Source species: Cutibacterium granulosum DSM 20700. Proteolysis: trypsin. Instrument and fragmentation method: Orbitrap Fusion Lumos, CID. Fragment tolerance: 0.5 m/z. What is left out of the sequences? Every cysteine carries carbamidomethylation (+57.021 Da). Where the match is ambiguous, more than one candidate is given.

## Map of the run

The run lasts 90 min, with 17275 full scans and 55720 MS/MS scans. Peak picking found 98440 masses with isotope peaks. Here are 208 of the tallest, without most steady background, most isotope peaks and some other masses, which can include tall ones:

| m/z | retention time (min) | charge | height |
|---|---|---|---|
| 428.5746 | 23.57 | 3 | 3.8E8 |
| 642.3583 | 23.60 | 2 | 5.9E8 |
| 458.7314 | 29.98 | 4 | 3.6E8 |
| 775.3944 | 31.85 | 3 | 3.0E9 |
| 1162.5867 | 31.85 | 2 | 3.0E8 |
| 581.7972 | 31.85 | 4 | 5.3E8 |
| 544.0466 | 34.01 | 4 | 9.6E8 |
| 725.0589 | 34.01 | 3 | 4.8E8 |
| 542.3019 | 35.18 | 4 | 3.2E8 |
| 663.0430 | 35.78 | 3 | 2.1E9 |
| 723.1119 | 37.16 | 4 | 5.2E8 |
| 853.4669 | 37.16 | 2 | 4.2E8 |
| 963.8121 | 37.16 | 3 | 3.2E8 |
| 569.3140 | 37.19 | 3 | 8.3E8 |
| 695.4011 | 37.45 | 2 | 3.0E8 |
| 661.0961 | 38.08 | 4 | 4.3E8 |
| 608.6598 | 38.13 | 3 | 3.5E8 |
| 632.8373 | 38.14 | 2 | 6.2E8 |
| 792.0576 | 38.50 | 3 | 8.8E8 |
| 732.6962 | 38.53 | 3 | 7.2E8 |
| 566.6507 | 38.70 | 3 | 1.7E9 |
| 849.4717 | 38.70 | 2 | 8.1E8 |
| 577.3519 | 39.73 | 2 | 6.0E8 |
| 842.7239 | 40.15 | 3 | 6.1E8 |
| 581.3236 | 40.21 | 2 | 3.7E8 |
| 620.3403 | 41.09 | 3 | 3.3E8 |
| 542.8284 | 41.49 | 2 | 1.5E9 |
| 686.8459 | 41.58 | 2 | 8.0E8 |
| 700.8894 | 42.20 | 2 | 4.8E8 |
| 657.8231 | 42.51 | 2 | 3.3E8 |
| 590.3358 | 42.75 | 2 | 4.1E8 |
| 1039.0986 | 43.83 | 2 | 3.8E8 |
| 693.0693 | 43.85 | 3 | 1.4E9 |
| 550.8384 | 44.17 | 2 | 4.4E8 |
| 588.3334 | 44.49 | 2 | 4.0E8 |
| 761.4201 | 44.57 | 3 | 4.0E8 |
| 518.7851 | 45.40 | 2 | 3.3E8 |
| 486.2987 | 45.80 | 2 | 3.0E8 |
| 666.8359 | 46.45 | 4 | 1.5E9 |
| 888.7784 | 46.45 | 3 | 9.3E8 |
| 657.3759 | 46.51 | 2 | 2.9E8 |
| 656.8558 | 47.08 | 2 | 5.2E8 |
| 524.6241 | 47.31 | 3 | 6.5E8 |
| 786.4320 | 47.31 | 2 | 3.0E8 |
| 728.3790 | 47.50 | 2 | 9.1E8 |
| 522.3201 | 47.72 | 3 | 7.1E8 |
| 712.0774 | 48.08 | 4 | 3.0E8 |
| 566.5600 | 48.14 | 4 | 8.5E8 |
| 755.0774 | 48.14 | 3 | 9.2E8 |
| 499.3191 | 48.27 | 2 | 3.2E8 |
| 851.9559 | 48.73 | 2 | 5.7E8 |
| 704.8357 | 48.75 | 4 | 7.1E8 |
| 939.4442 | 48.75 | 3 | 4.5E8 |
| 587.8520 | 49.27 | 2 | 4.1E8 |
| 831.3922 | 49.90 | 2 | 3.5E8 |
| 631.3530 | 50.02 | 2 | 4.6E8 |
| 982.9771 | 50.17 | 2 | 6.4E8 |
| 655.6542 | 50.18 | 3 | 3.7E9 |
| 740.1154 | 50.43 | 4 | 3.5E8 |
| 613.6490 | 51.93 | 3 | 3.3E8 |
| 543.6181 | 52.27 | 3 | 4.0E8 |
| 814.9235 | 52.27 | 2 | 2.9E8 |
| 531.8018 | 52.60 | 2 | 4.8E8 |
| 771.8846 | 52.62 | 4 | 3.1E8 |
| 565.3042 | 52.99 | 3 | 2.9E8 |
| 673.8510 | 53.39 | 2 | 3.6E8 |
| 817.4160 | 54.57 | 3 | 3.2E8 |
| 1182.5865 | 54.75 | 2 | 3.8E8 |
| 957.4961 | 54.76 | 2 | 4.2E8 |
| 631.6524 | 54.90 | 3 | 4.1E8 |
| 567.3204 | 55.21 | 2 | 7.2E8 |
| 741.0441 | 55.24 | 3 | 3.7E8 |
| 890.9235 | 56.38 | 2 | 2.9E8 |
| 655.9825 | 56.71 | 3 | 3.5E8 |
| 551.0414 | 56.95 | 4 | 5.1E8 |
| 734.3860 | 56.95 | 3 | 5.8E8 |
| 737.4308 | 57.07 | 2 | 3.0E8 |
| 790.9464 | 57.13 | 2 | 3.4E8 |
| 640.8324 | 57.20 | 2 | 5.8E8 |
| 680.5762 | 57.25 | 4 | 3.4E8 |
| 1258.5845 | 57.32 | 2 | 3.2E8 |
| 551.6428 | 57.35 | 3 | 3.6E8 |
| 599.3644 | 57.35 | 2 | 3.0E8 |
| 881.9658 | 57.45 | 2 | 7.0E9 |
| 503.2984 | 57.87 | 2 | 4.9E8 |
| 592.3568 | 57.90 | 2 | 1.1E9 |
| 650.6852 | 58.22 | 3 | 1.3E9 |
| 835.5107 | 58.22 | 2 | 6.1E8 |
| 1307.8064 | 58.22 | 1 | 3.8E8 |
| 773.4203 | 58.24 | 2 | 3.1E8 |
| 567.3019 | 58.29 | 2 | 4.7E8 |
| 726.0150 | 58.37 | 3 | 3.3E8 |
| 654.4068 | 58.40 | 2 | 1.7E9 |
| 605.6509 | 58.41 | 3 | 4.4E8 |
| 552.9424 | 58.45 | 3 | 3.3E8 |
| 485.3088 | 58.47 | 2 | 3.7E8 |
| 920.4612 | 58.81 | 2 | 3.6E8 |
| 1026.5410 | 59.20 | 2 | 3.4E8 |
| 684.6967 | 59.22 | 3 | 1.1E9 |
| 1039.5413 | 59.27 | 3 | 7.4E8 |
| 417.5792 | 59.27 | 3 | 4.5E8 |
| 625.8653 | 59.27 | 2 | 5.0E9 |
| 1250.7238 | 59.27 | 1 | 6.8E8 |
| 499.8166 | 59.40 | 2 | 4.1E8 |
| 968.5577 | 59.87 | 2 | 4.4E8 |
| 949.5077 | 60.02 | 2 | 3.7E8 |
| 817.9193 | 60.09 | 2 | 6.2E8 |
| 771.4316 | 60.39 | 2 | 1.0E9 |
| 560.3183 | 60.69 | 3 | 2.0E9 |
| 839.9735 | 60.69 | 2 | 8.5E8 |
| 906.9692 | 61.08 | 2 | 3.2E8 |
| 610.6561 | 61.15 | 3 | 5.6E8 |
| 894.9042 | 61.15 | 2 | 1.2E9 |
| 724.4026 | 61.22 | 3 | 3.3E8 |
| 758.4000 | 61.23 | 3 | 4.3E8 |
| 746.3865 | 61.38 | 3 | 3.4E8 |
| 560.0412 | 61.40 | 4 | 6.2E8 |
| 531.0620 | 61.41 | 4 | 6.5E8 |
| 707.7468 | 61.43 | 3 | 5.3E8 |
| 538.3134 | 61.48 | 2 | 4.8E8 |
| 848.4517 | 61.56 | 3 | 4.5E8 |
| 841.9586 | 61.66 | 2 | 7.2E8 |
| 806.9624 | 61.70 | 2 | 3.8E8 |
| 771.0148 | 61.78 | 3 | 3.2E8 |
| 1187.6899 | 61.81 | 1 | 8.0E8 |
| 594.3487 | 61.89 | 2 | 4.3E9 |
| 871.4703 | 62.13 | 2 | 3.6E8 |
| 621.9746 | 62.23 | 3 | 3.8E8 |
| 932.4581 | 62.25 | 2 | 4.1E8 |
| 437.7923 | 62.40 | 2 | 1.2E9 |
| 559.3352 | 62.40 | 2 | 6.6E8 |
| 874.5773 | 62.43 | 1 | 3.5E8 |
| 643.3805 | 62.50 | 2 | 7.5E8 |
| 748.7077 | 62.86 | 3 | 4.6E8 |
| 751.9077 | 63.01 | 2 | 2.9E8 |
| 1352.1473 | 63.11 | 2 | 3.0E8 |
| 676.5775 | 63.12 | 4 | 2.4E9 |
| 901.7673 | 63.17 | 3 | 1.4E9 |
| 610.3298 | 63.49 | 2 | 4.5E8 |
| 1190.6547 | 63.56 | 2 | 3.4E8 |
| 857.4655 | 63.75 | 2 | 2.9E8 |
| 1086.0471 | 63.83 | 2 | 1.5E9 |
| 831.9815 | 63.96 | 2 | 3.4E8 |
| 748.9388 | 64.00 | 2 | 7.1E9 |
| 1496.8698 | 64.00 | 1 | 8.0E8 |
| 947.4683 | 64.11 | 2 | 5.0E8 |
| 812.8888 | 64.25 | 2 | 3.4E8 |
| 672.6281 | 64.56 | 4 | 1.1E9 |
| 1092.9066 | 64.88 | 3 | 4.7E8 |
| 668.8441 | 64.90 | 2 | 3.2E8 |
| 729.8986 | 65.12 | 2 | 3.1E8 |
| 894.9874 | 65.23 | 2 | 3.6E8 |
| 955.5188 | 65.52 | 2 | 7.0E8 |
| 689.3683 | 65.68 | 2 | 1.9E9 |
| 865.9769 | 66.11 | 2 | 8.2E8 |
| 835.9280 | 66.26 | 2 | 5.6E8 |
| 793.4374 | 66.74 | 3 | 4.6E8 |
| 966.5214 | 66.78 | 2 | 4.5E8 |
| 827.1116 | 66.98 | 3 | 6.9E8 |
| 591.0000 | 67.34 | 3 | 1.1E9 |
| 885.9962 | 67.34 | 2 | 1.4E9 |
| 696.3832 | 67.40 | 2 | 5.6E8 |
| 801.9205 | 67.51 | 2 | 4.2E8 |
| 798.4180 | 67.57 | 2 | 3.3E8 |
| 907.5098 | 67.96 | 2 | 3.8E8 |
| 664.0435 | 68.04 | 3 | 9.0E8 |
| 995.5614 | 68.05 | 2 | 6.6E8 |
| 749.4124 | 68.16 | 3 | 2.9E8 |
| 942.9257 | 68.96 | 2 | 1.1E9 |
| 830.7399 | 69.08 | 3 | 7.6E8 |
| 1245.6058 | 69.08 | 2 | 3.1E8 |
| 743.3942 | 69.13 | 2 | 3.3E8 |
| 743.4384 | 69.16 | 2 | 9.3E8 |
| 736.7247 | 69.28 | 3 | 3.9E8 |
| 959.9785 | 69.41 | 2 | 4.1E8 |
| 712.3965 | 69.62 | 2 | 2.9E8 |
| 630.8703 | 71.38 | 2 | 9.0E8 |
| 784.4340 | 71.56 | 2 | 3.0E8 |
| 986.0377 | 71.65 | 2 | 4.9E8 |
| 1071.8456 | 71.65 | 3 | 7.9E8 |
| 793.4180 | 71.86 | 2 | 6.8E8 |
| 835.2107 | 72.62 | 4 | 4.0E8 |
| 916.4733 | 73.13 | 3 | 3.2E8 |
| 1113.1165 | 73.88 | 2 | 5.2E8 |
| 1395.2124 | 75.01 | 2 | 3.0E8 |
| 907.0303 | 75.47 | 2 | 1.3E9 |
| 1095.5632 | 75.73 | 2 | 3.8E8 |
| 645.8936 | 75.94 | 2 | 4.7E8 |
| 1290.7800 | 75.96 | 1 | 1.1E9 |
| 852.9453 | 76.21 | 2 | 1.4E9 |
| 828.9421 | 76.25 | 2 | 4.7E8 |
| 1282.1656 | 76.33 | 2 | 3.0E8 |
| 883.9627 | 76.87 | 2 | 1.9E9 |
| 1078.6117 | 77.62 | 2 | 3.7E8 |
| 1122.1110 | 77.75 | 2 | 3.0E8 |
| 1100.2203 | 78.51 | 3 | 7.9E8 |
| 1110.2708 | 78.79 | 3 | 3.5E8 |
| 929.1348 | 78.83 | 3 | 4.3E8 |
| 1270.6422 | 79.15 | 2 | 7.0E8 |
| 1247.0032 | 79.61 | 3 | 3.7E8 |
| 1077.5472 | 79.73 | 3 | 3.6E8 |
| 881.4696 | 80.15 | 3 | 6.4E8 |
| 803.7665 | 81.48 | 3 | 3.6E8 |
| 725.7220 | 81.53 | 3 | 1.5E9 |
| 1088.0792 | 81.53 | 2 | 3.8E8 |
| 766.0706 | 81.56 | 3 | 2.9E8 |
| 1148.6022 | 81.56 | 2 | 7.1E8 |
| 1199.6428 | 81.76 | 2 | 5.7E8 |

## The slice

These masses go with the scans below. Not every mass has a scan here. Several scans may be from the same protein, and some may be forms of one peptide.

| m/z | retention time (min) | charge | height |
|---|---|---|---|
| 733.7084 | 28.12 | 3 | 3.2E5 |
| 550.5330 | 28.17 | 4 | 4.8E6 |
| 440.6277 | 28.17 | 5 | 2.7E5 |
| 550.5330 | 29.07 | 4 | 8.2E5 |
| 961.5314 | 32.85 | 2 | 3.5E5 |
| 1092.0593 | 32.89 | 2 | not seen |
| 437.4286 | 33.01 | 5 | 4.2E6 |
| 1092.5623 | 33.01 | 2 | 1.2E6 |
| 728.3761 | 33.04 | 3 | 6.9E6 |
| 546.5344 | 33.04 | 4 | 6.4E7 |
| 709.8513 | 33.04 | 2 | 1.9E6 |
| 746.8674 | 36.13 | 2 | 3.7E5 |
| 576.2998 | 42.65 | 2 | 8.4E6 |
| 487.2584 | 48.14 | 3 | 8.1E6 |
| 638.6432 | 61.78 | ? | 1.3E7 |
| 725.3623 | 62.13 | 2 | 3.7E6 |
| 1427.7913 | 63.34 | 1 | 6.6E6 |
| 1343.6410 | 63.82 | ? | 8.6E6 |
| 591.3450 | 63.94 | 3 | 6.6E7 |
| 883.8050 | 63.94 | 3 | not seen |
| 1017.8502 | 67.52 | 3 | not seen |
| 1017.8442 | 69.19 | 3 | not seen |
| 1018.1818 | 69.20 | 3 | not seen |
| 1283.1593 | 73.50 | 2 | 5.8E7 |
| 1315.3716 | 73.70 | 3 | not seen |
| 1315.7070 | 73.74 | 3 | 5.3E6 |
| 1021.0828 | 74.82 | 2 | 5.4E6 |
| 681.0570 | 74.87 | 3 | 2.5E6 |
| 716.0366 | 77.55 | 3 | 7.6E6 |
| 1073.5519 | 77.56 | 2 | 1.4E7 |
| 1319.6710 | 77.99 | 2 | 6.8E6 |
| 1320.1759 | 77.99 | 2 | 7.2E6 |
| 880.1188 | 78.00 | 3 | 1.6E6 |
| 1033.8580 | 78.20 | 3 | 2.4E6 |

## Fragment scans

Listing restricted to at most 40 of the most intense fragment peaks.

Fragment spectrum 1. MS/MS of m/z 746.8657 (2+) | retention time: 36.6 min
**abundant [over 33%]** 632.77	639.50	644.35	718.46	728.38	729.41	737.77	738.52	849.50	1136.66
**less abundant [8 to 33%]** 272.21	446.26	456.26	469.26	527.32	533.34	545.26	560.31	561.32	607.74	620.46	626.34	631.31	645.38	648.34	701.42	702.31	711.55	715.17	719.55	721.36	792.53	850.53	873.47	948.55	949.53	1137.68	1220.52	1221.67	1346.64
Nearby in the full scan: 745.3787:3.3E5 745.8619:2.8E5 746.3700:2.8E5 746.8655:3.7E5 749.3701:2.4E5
Leading candidate: ADAVGMVGATSSAVEK
Assignment confidence: 90%
Protein: Uncharacterized protein (H641_08540, U1GAS3)
Assigned peaks: 849.50 is y9 | 737.77 is prec-H2O^2+ | 644.35 is b7 | 1136.66 is y12 | 850.53 is y9 isotope | 948.55 is y10 | 527.32 is b6-H2O | 545.26 is b6 | 721.36 is y7 | 620.46 is y6 | 792.53 is y8 | 701.42 is b8 | 1137.68 is y12 isotope | 645.38 is b7 isotope | 711.55 is y15^2+ | 533.34 is y5 | 446.26 is y4 | 1346.64 is b15 | 626.34 is b7-H2O | 873.47 is b10

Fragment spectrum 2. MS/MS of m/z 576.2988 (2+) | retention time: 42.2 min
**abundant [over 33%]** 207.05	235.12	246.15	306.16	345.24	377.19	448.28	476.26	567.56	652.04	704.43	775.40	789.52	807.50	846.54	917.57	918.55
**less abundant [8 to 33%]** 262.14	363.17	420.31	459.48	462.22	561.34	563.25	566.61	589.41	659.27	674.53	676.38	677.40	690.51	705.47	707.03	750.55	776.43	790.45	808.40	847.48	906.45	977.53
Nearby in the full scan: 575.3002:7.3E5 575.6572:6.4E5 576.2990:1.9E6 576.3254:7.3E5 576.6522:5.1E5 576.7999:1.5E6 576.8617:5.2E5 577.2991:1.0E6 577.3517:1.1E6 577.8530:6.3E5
Leading candidate: AYAAADLMVAR
Assignment confidence: 99%
Protein: UDP-N-acetylglucosamine--N-acetylmuramyl-(pentapeptide) pyrophosphoryl-undecaprenol N-acetylglucosamine transferase (murG, U1F9J0)
Assigned peaks: 917.57 is y9 | 775.40 is y7 | 704.43 is y6 | 846.54 is y8 | 345.24 is y3 | 567.56 is prec-H2O^2+ | 306.16 is b3 | 476.26 is y4 | 377.19 is b4 | 807.50 is b8 | 207.05 is a2 | 235.12 is b2 | 448.28 is b5 | 918.55 is y9 isotope | 246.15 is y2 | 589.41 is y5 | 847.48 is y8 isotope | 906.45 is b9 | 459.48 is y9^2+ | 705.47 is y6 isotope | 676.38 is b7 | 563.25 is b6 | 776.43 is y7 isotope | 977.53 is b10 | 808.40 is b8 isotope

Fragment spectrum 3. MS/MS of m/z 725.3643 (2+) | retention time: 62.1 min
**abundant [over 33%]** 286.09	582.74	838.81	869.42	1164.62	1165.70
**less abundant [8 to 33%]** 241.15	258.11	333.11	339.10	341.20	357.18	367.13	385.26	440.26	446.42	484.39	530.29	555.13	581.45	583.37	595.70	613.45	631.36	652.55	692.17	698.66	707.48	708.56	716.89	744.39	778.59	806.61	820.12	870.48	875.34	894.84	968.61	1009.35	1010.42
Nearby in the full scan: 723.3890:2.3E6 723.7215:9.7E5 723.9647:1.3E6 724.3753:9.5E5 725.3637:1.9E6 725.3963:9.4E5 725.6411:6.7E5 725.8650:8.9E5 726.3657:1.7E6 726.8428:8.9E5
Leading candidate: WVPVVYVDDMAR
Assignment confidence: 90%
Protein: UDP-N-acetylglucosamine--N-acetylmuramyl-(pentapeptide) pyrophosphoryl-undecaprenol N-acetylglucosamine transferase (murG, U1F9J0)
Assigned peaks: 1164.62 is y10 | 286.09 is b2 | 582.74 is y10^2+ | 1165.70 is y10 isotope | 869.42 is y7 | 258.11 is a2 | 744.39 is b6 | 870.48 is y7 isotope | 581.45 is b5 | 968.61 is y8

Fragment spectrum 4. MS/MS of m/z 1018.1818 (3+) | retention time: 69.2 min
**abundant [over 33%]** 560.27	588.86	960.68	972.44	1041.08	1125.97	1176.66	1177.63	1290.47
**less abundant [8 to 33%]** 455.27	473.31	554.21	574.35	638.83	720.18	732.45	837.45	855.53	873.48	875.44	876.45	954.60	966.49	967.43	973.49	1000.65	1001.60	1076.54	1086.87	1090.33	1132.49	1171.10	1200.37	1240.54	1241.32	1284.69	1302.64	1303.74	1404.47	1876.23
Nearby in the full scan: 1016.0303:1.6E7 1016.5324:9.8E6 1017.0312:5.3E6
Leading candidate: SGAGTVVETAVCGLPTIYVPLPHGN(deam)GEQAR with an M+1 precursor
Assignment confidence: 85%
Protein: UDP-N-acetylglucosamine--N-acetylmuramyl-(pentapeptide) pyrophosphoryl-undecaprenol N-acetylglucosamine transferase (murG, U1F9J0)
Assigned peaks: 1176.66 is y11 | 960.68 is y18^2+ | 1290.47 is y24^2+ | 1125.97 is y21^2+ | 560.27 is y5 | 972.44 is b11 | 588.86 is y11^2+ | 1177.63 is y11 isotope | 1302.64 is b14 | 966.49 is y9 | 473.31 is b6 | 455.27 is b6-H2O | 1284.69 is b14-H2O | 973.49 is b11 isotope | 1090.33 is y20^2+ | 873.48 is b10 | 732.45 is y7 | 967.43 is y9 isotope | 855.53 is b10-H2O | 875.44 is y16^2+ | 1303.74 is b14 isotope | 1240.54 is y23^2+ | 954.60 is b11-H2O | 1132.49 is b12 | 720.18 is y13^2+

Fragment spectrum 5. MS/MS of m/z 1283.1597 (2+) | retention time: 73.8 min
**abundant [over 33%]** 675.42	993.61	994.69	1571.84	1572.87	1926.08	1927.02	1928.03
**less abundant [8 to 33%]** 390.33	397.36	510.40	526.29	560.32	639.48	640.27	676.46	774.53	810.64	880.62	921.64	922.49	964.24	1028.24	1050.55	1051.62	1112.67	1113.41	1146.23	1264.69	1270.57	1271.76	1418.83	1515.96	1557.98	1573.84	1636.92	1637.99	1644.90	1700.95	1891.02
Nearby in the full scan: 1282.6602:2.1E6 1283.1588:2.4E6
Leading candidate: no confident match

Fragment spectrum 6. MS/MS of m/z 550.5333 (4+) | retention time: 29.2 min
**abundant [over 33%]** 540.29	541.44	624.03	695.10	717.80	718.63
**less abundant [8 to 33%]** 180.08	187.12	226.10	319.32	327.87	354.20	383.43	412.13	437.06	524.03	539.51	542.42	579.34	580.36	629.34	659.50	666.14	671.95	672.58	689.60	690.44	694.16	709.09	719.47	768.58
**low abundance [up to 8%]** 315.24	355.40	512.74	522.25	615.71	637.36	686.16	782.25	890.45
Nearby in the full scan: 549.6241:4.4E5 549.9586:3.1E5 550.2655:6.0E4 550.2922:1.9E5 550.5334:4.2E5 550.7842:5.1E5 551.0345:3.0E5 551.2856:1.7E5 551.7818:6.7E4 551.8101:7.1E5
Leading candidate: SVKPGAPQGMSLLM(ox)THTYHK
Assignment confidence: 95%
Protein: Sortase family protein (L860_13160, A0A9X5LRQ4)
Assigned peaks: 540.29 is b6 | 717.80 is y12^2+ | 624.03 is y10^2+ | 541.44 is b6 isotope | 671.95 is y18^3+ | 524.03 is y8^2+ | 383.43 is b8^2+ | 689.60 is y11^2+ | 412.13 is b4 or b9^2+ | 319.32 is b7^2+ | 187.12 is b2 | 629.34 is y17^3+ | 782.25 is y13^2+ | 637.36 is b7 | 315.24 is b3 | 522.25 is b6-H2O

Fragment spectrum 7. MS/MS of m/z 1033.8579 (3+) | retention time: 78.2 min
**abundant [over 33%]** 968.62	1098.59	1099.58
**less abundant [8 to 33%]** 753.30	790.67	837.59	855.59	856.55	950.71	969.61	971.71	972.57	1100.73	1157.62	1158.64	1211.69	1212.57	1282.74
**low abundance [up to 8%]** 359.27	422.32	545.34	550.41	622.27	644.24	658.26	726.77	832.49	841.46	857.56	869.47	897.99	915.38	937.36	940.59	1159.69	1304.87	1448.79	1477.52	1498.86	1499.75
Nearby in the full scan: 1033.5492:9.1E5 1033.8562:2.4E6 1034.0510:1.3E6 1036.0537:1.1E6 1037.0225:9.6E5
Leading candidate: LAHWSNVMIDDLIAAGSFGEDPTIDALVK with an M+1 precursor
Assignment confidence: 90%
Protein: Uncharacterized protein (H641_08540, U1GAS3)
Assigned peaks: 1157.62 is y11 | 971.71 is y9 or b18^2+ | 1282.74 is b11 | 1158.64 is y11 isotope | 790.67 is b14^2+ | 1304.87 is y12 | 545.34 is y5 | 359.27 is y3 | 897.99 is b17^2+

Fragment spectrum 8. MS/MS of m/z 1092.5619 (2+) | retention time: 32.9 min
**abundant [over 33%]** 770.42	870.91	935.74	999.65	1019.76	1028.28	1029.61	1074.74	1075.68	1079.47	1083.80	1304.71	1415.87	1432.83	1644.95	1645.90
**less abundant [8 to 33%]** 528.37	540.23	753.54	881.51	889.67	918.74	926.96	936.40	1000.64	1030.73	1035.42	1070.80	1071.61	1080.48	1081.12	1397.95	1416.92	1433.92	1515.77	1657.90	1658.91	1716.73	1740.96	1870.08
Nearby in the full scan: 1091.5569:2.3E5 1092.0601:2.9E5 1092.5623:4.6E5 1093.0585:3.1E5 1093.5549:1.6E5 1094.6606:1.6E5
Leading candidate: SVKPGAPQ(deam)GMSLLMTHTYHK
Assignment confidence: 50%
Protein: Sortase family protein (L860_13160, A0A9X5LRQ4), if the peptide is right
Assigned peaks: 935.74 is y17^2+ | 1083.80 is prec-H2O^2+ | 1644.95 is y14 | 1019.76 is b19^2+ | 1645.90 is y14 isotope | 999.65 is y18^2+ | 540.23 is b6 | 1870.08 is y17 | 936.40 is b10-H2O

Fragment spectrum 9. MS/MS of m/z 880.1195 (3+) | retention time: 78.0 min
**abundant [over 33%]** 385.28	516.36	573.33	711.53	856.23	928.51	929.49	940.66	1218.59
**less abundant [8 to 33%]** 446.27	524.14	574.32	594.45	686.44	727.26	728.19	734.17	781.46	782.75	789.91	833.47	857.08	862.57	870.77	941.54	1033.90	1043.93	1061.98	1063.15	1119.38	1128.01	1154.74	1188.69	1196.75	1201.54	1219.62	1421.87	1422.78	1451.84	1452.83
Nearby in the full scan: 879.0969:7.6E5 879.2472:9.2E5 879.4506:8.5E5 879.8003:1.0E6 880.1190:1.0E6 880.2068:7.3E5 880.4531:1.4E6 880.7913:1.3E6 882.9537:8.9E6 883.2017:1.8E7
Leading candidate: FAAGVYTAFPDTPLPGAEFIGMPLR
Assignment confidence: 90%
Protein: UDP-N-acetylglucosamine--N-acetylmuramyl-(pentapeptide) pyrophosphoryl-undecaprenol N-acetylglucosamine transferase (murG, U1F9J0)
Assigned peaks: 856.23 is y16^2+ | 928.51 is b9 | 573.33 is y5 | 516.36 is y4 | 385.28 is y3 | 1128.01 is b22^2+ | 1451.84 is b14 | 1452.83 is b14 isotope | 574.32 is y5 isotope | 1061.98 is b21^2+ | 594.45 is y11^2+ | 781.46 is b8 | 1033.90 is b20^2+ | 833.47 is y7 | 446.27 is b5 | 686.44 is y6

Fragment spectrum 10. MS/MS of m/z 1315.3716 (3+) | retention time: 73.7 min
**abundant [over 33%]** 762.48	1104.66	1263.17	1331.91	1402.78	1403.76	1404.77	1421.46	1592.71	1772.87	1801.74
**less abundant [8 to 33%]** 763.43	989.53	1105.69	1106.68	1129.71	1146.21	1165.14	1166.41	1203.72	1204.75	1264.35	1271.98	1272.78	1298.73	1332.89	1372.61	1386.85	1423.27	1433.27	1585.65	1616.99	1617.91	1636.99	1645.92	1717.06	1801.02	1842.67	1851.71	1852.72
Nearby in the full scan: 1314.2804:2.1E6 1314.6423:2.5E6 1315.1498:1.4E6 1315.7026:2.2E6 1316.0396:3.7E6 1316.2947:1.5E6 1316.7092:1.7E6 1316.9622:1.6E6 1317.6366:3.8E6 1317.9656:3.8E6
Leading candidate: VNVVLAGGGTAGHTSPLIATAQQLATIAQVDQVSCIGTPK
Assignment confidence: 90%
Protein: UDP-N-acetylglucosamine--N-acetylmuramyl-(pentapeptide) pyrophosphoryl-undecaprenol N-acetylglucosamine transferase (murG, U1F9J0)
Assigned peaks: 1403.76 is y13 isotope | 1402.78 is y13 | 1104.66 is y10 | 762.48 is y7 | 1331.91 is y12 | 1801.02 is y17 | 1203.72 is y11 | 1271.98 is b27^2+ | 763.43 is y7 isotope | 1617.91 is y32^2+ | 1332.89 is y12 isotope | 989.53 is y9 | 1105.69 is y10 isotope | 1616.99 is y15 or a18

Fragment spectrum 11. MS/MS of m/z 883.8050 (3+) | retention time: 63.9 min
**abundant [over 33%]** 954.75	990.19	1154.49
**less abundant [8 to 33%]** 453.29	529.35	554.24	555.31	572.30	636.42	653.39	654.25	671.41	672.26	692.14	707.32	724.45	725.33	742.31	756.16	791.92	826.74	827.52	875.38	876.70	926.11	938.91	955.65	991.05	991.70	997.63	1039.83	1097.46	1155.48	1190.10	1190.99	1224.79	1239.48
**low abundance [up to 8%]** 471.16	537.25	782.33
Leading candidate: ATVANDVAGVVAAQTSLDAAHASLAAVR
Assignment confidence: 99%
Protein: Uncharacterized protein (H641_08540, U1GAS3)
Assigned peaks: 954.75 is y20^2+ | 990.19 is y21^2+ | 1154.49 is y24^2+ | 1190.10 is y25^2+ | 1039.83 is y22^2+ | 791.92 is y16^2+ | 654.25 is b7-NH3 | 653.39 is b7-H2O | 1097.46 is y23^2+ | 742.31 is b8 | 876.70 is y18^2+ | 725.33 is b8-NH3 | 756.16 is y15^2+ | 826.74 is y26^3+ or y17^2+ | 671.41 is b7 | 555.31 is b6-NH3 | 724.45 is b8-H2O | 692.14 is y14^2+ | 572.30 is b6 | 997.63 is b11 | 529.35 is y5 | 1239.48 is y26^2+ | 926.11 is y19^2+ | 554.24 is b6-H2O | 672.26 is b7 isotope

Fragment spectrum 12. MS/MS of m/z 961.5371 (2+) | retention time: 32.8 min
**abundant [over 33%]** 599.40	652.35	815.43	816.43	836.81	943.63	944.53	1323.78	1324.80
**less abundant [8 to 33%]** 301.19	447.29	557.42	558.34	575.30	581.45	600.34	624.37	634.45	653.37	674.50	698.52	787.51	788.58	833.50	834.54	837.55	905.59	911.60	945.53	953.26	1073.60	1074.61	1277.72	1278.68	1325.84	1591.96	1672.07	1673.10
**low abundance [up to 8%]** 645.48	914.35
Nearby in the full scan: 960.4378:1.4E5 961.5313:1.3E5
Leading candidate: HIPVVVHEQNAVPGLANK
Assignment confidence: 90%
Protein: UDP-N-acetylglucosamine--N-acetylmuramyl-(pentapeptide) pyrophosphoryl-undecaprenol N-acetylglucosamine transferase (murG, U1F9J0)
Assigned peaks: 599.40 is y6 | 1323.78 is b12 | 836.81 is y16^2+ | 1324.80 is b12 isotope | 447.29 is b4 | 600.34 is y6 isotope | 1673.10 is y16 isotope | 1672.07 is y16 | 1277.72 is y12 | 581.45 is y6-H2O | 698.52 is y7 | 911.60 is b8 | 1278.68 is y12 isotope | 645.48 is b6

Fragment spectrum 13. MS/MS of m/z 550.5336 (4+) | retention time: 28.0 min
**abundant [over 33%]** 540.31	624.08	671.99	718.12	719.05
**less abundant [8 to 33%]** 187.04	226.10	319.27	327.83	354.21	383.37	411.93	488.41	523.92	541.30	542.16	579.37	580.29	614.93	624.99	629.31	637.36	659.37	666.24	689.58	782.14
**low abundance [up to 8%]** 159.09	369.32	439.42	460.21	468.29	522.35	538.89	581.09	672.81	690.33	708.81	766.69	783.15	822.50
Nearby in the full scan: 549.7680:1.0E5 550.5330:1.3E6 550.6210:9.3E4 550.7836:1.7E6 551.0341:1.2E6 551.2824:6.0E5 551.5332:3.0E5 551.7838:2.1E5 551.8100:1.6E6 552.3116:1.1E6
The same precursor as scan 6. Recurring here: that scan's b8^2+, y8^2+, y10^2+, y11^2+, y12^2+, y13^2+, y17^3+ and y18^3+.
Leading candidate: SVKPGAPQGMSLLM(ox)THTYHK
Assignment confidence: 98%
Protein: Sortase family protein (L860_13160, A0A9X5LRQ4)
Assigned peaks: 718.12 is y12^2+ | 540.31 is b6 | 624.08 is y10^2+ | 671.99 is y18^3+ | 383.37 is b8^2+ | 541.30 is b6 isotope | 629.31 is y17^3+ | 523.92 is y8^2+ | 689.58 is y11^2+ | 782.14 is y13^2+ | 411.93 is b9^2+ | 187.04 is b2 | 637.36 is b7 | 319.27 is b7^2+ | 614.93 is y10-H2O^2+ | 708.81 is y12-H2O^2+ | 522.35 is b6-H2O | 822.50 is b9 | 159.09 is a2 | 468.29 is b10-H2O^2+

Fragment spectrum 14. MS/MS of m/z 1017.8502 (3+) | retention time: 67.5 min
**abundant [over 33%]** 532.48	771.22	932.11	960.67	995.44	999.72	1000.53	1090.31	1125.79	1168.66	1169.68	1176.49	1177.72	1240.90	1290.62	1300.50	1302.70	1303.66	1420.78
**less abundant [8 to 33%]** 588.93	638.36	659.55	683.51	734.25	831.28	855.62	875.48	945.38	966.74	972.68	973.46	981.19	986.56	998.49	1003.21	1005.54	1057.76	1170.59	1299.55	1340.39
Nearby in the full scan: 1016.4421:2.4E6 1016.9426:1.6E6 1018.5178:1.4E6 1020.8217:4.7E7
Leading candidate: SGAGTVVETAVCGLPTIYVPLPHGN(deam)GEQAR
Assignment confidence: 75%
Close rivals: SGAGTVVETAVCGLPTIYVPLPHGNGEQ(deam)AR (5%)
The doubt is over which residue is modified.
Protein: UDP-N-acetylglucosamine--N-acetylmuramyl-(pentapeptide) pyrophosphoryl-undecaprenol N-acetylglucosamine transferase (murG, U1F9J0), if the peptide is right
Assigned peaks (top candidate): 1090.31 is y20^2+ | 1176.49 is y11 or y22^2+ | 1290.62 is y24^2+ | 932.11 is y17^2+ | 1240.90 is y23^2+ | 960.67 is y18^2+ | 1302.70 is b14 | 1125.79 is y21^2+ | 638.36 is y12^2+ | 966.74 is y9 | 875.48 is y16^2+ | 588.93 is y11^2+ | 972.68 is b11

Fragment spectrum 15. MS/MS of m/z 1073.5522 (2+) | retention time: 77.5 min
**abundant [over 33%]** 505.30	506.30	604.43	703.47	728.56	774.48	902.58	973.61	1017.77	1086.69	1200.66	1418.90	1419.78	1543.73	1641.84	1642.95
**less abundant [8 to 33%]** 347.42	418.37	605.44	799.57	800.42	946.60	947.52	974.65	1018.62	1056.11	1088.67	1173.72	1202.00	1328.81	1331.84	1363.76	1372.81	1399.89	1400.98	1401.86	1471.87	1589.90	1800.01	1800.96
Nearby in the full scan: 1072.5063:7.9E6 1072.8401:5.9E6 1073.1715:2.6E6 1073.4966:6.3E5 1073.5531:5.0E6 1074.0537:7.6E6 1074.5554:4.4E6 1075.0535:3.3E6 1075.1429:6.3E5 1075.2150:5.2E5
Leading candidate: DLMSTQAAQNLAQAVVSAATR
Assignment confidence: 99%
Protein: UDP-N-acetylglucosamine--N-acetylmuramyl-(pentapeptide) pyrophosphoryl-undecaprenol N-acetylglucosamine transferase (murG, U1F9J0)
Assigned peaks: 505.30 is y5 | 604.43 is y6 | 774.48 is y8 | 1642.95 is b16 isotope | 902.58 is y9 | 1200.66 is y12 | 703.47 is y7 | 1641.84 is b16 | 973.61 is y10 | 506.30 is y5 isotope | 1086.69 is y11 | 1399.89 is y14 | 1328.81 is y13 | 605.44 is y6 isotope | 1800.01 is b18 | 1173.72 is b11 | 418.37 is y4 | 946.60 is b9 | 974.65 is y10 isotope | 1800.96 is b18 isotope | 347.42 is y3 | 1372.81 is b13

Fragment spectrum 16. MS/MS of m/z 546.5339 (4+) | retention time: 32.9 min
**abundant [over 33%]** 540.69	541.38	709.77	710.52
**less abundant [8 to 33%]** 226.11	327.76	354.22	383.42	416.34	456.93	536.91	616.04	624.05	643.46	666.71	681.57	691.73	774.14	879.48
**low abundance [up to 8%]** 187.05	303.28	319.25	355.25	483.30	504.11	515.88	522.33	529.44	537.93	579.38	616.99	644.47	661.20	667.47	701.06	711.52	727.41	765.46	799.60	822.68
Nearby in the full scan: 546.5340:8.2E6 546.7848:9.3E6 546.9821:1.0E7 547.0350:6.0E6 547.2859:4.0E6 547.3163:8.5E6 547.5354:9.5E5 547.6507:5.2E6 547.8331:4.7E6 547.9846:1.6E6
Compared with scan 6, the neutral mass is about 16.00 Da lighter. The peaks in common include that scan's b6 and b8^2+. Shifted by that mass, divided by the ion's charge: that scan's y8^2+ to 515.88, y10^2+ to 616.04, y11^2+ to 681.57, y12^2+ to 709.77, y13^2+ to 774.14.
Leading candidate: SVKPGAPQGMSLLMTHTYHK
Assignment confidence: 90%
Protein: Sortase family protein (L860_13160, A0A9X5LRQ4)
Assigned peaks: 540.69 is b6 | 709.77 is y12^2+ | 666.71 is y18^3+ | 616.04 is y10^2+ | 383.42 is b8^2+ | 624.05 is y17^3+ | 774.14 is y13^2+ | 681.57 is y11^2+ | 701.06 is y12-H2O^2+ | 515.88 is y8^2+

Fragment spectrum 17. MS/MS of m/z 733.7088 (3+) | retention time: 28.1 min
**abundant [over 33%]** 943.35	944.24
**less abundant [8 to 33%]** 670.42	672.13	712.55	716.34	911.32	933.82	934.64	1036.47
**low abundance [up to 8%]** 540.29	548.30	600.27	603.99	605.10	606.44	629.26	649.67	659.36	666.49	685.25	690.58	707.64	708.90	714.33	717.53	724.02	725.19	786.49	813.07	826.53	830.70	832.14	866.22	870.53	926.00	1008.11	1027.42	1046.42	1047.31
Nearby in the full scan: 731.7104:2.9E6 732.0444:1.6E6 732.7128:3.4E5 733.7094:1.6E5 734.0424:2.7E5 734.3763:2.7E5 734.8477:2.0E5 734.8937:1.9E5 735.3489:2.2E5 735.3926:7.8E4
Leading candidate: SVKPGAPQGMSLLM(ox)THTYHK
Assignment confidence: 85%
Close rivals: SVKPGAPQGM(ox)SLLMTHTYHK (10%)
The doubt is over which residue is modified.
Protein: Sortase family protein (L860_13160, A0A9X5LRQ4)
Assigned peaks (top candidate): 943.35 is y17^2+ | 672.13 is y18^3+ | 548.30 is y4 | 540.29 is b6 | 1046.42 is y8 | 786.49 is y6 | 1047.31 is y8 isotope | 826.53 is b16^2+

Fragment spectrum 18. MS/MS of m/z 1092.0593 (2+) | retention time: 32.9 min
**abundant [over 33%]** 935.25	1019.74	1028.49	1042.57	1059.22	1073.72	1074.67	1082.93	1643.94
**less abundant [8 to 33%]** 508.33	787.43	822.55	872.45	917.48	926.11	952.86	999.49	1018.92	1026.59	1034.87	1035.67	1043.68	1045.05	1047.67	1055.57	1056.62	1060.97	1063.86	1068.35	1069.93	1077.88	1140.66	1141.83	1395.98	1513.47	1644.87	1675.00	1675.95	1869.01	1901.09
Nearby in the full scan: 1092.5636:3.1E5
Leading candidate: SVKPGAPQGMSLLMTHTYHK
Assignment confidence: 90%
Protein: Sortase family protein (L860_13160, A0A9X5LRQ4)
Assigned peaks: 935.25 is y17^2+ | 1643.94 is y14 | 1082.93 is prec-H2O^2+ | 926.11 is y17-H2O^2+ | 1869.01 is y17 | 917.48 is y7 | 1644.87 is y14 isotope | 822.55 is b9 | 999.49 is y18^2+

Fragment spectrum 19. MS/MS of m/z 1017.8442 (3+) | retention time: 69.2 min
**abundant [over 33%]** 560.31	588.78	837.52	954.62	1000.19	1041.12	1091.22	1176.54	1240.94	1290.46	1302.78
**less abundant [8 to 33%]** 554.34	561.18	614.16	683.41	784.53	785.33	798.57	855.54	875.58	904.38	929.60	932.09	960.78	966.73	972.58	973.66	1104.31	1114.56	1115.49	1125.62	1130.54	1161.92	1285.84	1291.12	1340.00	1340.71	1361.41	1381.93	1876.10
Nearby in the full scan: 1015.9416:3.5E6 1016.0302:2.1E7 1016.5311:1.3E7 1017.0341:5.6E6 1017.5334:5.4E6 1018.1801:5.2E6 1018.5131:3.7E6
Leading candidate: SGAGTVVETAVCGLPTIYVPLPHGN(deam)GEQAR
Assignment confidence: 75%
Close rivals: SGAGTVVETAVCGLPTIYVPLPHGNGEQ(deam)AR (5%)
The doubt is over which residue is modified.
Protein: UDP-N-acetylglucosamine--N-acetylmuramyl-(pentapeptide) pyrophosphoryl-undecaprenol N-acetylglucosamine transferase (murG, U1F9J0), if the peptide is right
Assigned peaks (top candidate): 1176.54 is y11 | 1240.94 is y23^2+ | 1302.78 is b14 | 954.62 is b11-H2O | 588.78 is y11^2+ | 560.31 is y5 | 1290.46 is y24^2+ | 855.54 is b10-H2O | 972.58 is b11 | 798.57 is b17-H2O^2+ | 960.78 is y18^2+ | 932.09 is y17^2+ | 966.73 is y9 | 1114.56 is b12-H2O | 929.60 is b19-H2O^2+ | 875.58 is y16^2+ | 1340.00 is y25^2+ or b27^2+ | 784.53 is b9-H2O or y22^3+ | 1125.62 is y21^2+ | 683.41 is b8-H2O | 554.34 is b7-H2O | 1876.10 is b19

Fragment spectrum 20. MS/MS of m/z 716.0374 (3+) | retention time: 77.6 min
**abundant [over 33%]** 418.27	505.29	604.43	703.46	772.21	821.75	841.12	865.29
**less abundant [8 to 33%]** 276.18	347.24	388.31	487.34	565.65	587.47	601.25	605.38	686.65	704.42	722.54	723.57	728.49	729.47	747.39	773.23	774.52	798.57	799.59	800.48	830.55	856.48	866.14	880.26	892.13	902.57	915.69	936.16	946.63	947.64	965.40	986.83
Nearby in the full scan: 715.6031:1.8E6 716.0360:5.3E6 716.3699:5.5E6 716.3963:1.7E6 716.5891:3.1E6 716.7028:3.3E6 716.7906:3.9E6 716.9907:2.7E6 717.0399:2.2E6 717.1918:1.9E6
The same neutral mass as scan 15, in a different charge state and at about the same time. The peaks in common include that scan's y3, y4, y5, y6, y7, y8 and y9.
Leading candidate: DLMSTQAAQNLAQAVVSAATR
Assignment confidence: 99%
Protein: UDP-N-acetylglucosamine--N-acetylmuramyl-(pentapeptide) pyrophosphoryl-undecaprenol N-acetylglucosamine transferase (murG, U1F9J0)
Assigned peaks: 604.43 is y6 | 772.21 is b15^2+ | 505.29 is y5 | 418.27 is y4 | 821.75 is b16^2+ | 703.46 is y7 | 865.29 is b17^2+ | 347.24 is y3 | 605.38 is y6 isotope | 936.16 is b19^2+ | 276.18 is y2 | 722.54 is b14^2+ | 487.34 is y10^2+ or y5-H2O | 774.52 is y8 | 986.83 is b20^2+ | 902.57 is y9 | 587.47 is b11^2+ | 747.39 is b7 | 601.25 is y12^2+

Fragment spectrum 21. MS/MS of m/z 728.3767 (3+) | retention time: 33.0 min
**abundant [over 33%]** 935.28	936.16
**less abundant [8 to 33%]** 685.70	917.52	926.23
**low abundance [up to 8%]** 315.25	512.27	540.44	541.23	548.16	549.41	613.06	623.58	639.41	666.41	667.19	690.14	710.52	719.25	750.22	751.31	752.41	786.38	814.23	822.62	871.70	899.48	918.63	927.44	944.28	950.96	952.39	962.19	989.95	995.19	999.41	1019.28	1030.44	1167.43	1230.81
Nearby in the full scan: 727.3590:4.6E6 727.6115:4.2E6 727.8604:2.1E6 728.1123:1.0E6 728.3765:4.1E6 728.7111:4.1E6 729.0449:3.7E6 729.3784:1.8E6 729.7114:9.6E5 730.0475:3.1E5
Compared with scan 17, the neutral mass is about 16.00 Da lighter. Shared peaks include scan 17's b6 and y6. Shifted by that mass, divided by the ion's charge: scan 17's y17^2+ to 935.28.
Leading candidate: SVKPGAPQGMSLLMTHTYHK
Assignment confidence: 99%
Protein: Sortase family protein (L860_13160, A0A9X5LRQ4)
Assigned peaks: 935.28 is y17^2+ | 926.23 is y17-H2O^2+ | 917.52 is y7 | 685.70 is y5 | 1019.28 is b19^2+ | 750.22 is b15^2+ | 918.63 is y7 isotope | 899.48 is y7-H2O | 1230.81 is y10 | 315.25 is b3 | 786.38 is y6 | 540.44 is b6

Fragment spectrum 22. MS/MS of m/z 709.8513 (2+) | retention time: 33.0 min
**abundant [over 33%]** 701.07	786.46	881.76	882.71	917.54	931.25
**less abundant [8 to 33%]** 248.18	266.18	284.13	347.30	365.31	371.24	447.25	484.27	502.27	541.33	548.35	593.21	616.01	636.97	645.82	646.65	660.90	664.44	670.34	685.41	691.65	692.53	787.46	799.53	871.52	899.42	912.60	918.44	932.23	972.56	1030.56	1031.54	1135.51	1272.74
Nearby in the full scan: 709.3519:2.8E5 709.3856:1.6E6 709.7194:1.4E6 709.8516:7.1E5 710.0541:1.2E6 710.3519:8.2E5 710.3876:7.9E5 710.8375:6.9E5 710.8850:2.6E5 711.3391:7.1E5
Compared with scan 21, the neutral mass is about 764.42 Da lighter. The two peak together, so the shorter may have broken off the longer in the ion source. Recurring here: scan 21's y5, y6 and y7. Shifted by that mass, divided by the ion's charge: that scan's b19^2+ to 636.97 (b11^2+ here).
Leading candidate: GMSLLMTHTYHK
Assignment confidence: 99%
Protein: Sortase family protein (L860_13160, A0A9X5LRQ4)
Assigned peaks: 701.07 is prec-H2O^2+ | 917.54 is y7 | 786.46 is y6 | 1030.56 is y8 | 248.18 is a3 | 685.41 is y5 | 636.97 is b11^2+ | 371.24 is b4-H2O | 918.44 is y7 isotope | 266.18 is y2-H2O | 616.01 is y10^2+ | 1272.74 is b11 | 548.35 is y4 | 1031.54 is y8 isotope | 787.46 is y6 isotope | 1135.51 is b10 | 972.56 is b9 | 502.27 is b5 | 447.25 is y3 | 484.27 is b5-H2O | 284.13 is y2 | 871.52 is b8

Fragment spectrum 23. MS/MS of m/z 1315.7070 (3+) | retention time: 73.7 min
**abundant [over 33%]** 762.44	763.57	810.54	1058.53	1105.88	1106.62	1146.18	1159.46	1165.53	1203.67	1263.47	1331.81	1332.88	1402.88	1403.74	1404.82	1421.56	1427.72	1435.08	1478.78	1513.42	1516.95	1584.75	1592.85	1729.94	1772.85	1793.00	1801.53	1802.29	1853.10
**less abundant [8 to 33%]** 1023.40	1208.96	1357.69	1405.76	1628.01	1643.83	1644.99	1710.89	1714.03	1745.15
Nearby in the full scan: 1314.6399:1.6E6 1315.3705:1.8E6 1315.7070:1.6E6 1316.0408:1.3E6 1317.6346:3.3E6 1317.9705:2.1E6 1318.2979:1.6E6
Leading candidate: VNVVLAGGGTAGHTSPLIATAQQLATIAQ(deam)VDQVSCIGTPK
Assignment confidence: 40%
Close rivals: VNVVLAGGGTAGHTSPLIATAQ(deam)QLATIAQVDQVSCIGTPK (15%); VNVVLAGGGTAGHTSPLIATAQQ(deam)LATIAQVDQVSCIGTPK (15%); VNVVLAGGGTAGHTSPLIATAQQLATIAQVDQ(deam)VSCIGTPK (5%)
The doubt is over which residue is modified.
Protein: UDP-N-acetylglucosamine--N-acetylmuramyl-(pentapeptide) pyrophosphoryl-undecaprenol N-acetylglucosamine transferase (murG, U1F9J0), if the peptide is right
Assigned peaks (top candidate): 1421.56 is b30^2+ | 1203.67 is y11 | 1592.85 is b33^2+ | 762.44 is y7 | 1772.85 is b36^2+ | 1516.95 is y14 | 1478.78 is b31^2+ | 1710.89 is y35^2+

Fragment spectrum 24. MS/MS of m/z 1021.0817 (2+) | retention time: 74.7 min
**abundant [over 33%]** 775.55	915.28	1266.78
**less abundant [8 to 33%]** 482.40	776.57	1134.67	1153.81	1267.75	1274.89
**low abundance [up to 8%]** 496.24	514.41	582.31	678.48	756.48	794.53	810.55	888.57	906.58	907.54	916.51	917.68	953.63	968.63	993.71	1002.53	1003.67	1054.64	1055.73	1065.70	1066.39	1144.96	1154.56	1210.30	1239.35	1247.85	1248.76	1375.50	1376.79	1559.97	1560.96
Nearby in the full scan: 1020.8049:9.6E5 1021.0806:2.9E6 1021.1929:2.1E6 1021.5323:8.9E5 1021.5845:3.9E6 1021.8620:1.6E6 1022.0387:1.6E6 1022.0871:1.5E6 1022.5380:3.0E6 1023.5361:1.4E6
Leading candidate: VIPDAGLQIDMIPPVPLPR
Assignment confidence: 99%
Protein: UDP-N-acetylglucosamine--N-acetylmuramyl-(pentapeptide) pyrophosphoryl-undecaprenol N-acetylglucosamine transferase (murG, U1F9J0)
Assigned peaks: 775.55 is y7 | 1266.78 is b12 | 915.28 is y17^2+ | 776.57 is y7 isotope | 1267.75 is b12 isotope | 1153.81 is b11 | 1134.67 is y10 | 482.40 is y4 | 907.54 is b9 | 1248.76 is b12-H2O | 888.57 is y8 | 1247.85 is y11 | 496.24 is b5 | 1002.53 is y9-NH3 | 678.48 is y6 | 794.53 is b8 | 1559.97 is b15 | 1560.96 is b15 isotope

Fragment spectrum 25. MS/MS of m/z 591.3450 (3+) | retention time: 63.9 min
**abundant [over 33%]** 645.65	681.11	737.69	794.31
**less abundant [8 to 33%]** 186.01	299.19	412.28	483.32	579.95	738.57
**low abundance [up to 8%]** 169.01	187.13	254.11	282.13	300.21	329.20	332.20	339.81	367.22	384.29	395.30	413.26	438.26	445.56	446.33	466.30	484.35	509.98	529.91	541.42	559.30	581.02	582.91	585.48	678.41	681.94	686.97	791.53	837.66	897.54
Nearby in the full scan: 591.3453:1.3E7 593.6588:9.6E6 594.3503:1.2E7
Leading candidate: GQLLADGVQVLHVLGPR
Assignment confidence: 99%
Protein: UDP-N-acetylglucosamine--N-acetylmuramyl-(pentapeptide) pyrophosphoryl-undecaprenol N-acetylglucosamine transferase (murG, U1F9J0)
Assigned peaks: 794.31 is y15^2+ | 737.69 is y14^2+ | 681.11 is y13^2+ | 645.65 is y12^2+ | 299.19 is b3 | 186.01 is b2 | 412.28 is b4 | 483.32 is b5 | 466.30 is b5-NH3 | 384.29 is a4 | 509.98 is y9^2+ | 395.30 is b4-NH3 | 413.26 is b4 isotope | 678.41 is y6 | 339.81 is y6^2+ | 559.30 is y10^2+ | 329.20 is y3 | 169.01 is b2-NH3 | 484.35 is b5 isotope | 282.13 is b3-NH3 | 791.53 is y7 | 541.42 is y5

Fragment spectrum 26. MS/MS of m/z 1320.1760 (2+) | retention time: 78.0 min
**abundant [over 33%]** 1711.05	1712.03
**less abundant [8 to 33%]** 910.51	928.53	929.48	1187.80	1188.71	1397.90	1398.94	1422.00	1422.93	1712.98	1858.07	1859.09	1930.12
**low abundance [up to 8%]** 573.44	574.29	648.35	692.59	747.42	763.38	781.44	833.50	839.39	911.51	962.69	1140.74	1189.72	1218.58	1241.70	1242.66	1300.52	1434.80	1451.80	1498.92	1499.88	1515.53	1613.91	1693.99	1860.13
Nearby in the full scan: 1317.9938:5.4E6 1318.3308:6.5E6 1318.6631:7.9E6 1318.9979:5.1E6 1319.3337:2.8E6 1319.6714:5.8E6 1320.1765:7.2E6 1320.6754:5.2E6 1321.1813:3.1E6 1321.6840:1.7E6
Leading candidate: FAAGVYTAFPDTPLPGAEFIGMPLR with an M+1 precursor
Assignment confidence: 90%
Protein: UDP-N-acetylglucosamine--N-acetylmuramyl-(pentapeptide) pyrophosphoryl-undecaprenol N-acetylglucosamine transferase (murG, U1F9J0)
Assigned peaks: 1711.05 is y16 | 1187.80 is y11 | 1858.07 is y17 | 1188.71 is y11 isotope | 928.53 is b9 | 910.51 is b9-H2O | 1397.90 is y13 | 929.48 is b9 isotope | 1241.70 is b12 | 1451.80 is b14 | 573.44 is y5 | 763.38 is b8-H2O | 781.44 is b8 | 962.69 is y8 | 1242.66 is b12 isotope | 833.50 is y7 | 692.59 is b7-H2O | 1498.92 is y14 | 1693.99 is y16-NH3 | 1434.80 is b14-NH3 | 1613.91 is y15 | 1140.74 is b11

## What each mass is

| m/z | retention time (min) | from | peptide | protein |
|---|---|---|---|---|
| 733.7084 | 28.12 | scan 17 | SVKPGAPQGMSLLM(ox)THTYHK (site uncertain) | Sortase family protein (A0A9X5LRQ4) |
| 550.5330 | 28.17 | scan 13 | SVKPGAPQGMSLLM(ox)THTYHK | Sortase family protein (A0A9X5LRQ4) |
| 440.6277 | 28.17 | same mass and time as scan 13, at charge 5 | SVKPGAPQGMSLLM(ox)THTYHK | Sortase family protein (A0A9X5LRQ4) |
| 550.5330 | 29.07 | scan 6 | SVKPGAPQGMSLLM(ox)THTYHK | Sortase family protein (A0A9X5LRQ4) |
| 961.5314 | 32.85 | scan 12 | HIPVVVHEQNAVPGLANK | murG |
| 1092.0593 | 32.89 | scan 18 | SVKPGAPQGMSLLMTHTYHK | Sortase family protein (A0A9X5LRQ4) |
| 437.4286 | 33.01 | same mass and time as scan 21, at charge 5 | SVKPGAPQGMSLLMTHTYHK | Sortase family protein (A0A9X5LRQ4) |
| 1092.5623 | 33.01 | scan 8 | SVKPGAPQ(deam)GMSLLMTHTYHK (only a guess) | Sortase family protein (A0A9X5LRQ4), if the peptide is right |
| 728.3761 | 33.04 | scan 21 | SVKPGAPQGMSLLMTHTYHK | Sortase family protein (A0A9X5LRQ4) |
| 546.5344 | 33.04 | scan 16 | SVKPGAPQGMSLLMTHTYHK | Sortase family protein (A0A9X5LRQ4) |
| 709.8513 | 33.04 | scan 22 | GMSLLMTHTYHK | Sortase family protein (A0A9X5LRQ4) |
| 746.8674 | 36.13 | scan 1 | ADAVGMVGATSSAVEK | Uncharacterized protein (U1GAS3) |
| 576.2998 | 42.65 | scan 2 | AYAAADLMVAR | murG |
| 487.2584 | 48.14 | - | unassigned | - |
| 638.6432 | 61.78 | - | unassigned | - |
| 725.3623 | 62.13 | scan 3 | WVPVVYVDDMAR | murG |
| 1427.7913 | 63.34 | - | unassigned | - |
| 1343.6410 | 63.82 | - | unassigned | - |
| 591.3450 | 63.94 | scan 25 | GQLLADGVQVLHVLGPR | murG |
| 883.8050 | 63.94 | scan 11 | ATVANDVAGVVAAQTSLDAAHASLAAVR | Uncharacterized protein (U1GAS3) |
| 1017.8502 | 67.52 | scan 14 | SGAGTVVETAVCGLPTIYVPLPHGN(deam)GEQAR (uncertain) | murG, if the peptide is right |
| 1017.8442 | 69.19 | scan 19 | SGAGTVVETAVCGLPTIYVPLPHGN(deam)GEQAR (uncertain) | murG, if the peptide is right |
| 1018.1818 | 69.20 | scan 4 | SGAGTVVETAVCGLPTIYVPLPHGN(deam)GEQAR with an M+1 precursor | murG |
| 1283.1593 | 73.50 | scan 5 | unassigned | - |
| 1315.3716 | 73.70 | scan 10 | VNVVLAGGGTAGHTSPLIATAQQLATIAQVDQVSCIGTPK | murG |
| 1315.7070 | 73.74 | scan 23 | VNVVLAGGGTAGHTSPLIATAQQLATIAQ(deam)VDQVSCIGTPK (only a guess) | murG, if the peptide is right |
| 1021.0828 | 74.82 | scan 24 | VIPDAGLQIDMIPPVPLPR | murG |
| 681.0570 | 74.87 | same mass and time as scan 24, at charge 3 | VIPDAGLQIDMIPPVPLPR | murG |
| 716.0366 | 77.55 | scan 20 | DLMSTQAAQNLAQAVVSAATR | murG |
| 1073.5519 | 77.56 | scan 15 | DLMSTQAAQNLAQAVVSAATR | murG |
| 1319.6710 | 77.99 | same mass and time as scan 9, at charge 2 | FAAGVYTAFPDTPLPGAEFIGMPLR | murG |
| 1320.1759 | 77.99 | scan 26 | FAAGVYTAFPDTPLPGAEFIGMPLR with an M+1 precursor | murG |
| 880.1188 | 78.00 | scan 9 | FAAGVYTAFPDTPLPGAEFIGMPLR | murG |
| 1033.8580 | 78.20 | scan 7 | LAHWSNVMIDDLIAAGSFGEDPTIDALVK with an M+1 precursor | Uncharacterized protein (U1GAS3) |

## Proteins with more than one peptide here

- Scans 1, 7 and 11: 3 peptides of Uncharacterized protein (H641_08540, U1GAS3). These scans cover residues 80-107, 338-353 and 365-393 of its 544 residues.
- Scans 2, 3, 4, 9, 10, 12, 15, 20, 24, 25 and 26: 9 peptides of UDP-N-acetylglucosamine--N-acetylmuramyl-(pentapeptide) pyrophosphoryl-undecaprenol N-acetylglucosamine transferase (murG, U1F9J0). These scans cover residues 2-41, 47-65, 116-133, 138-162, 217-233, 250-302 and 348-368 of its 371 residues. Scans 14, 19 and 23 may belong here too.
- Scans 6, 13, 16, 17, 18, 21 and 22: 2 peptides of Sortase family protein (L860_13160, A0A9X5LRQ4). These scans cover residues 141-160 of its 247 residues. Scan 8 may belong here too.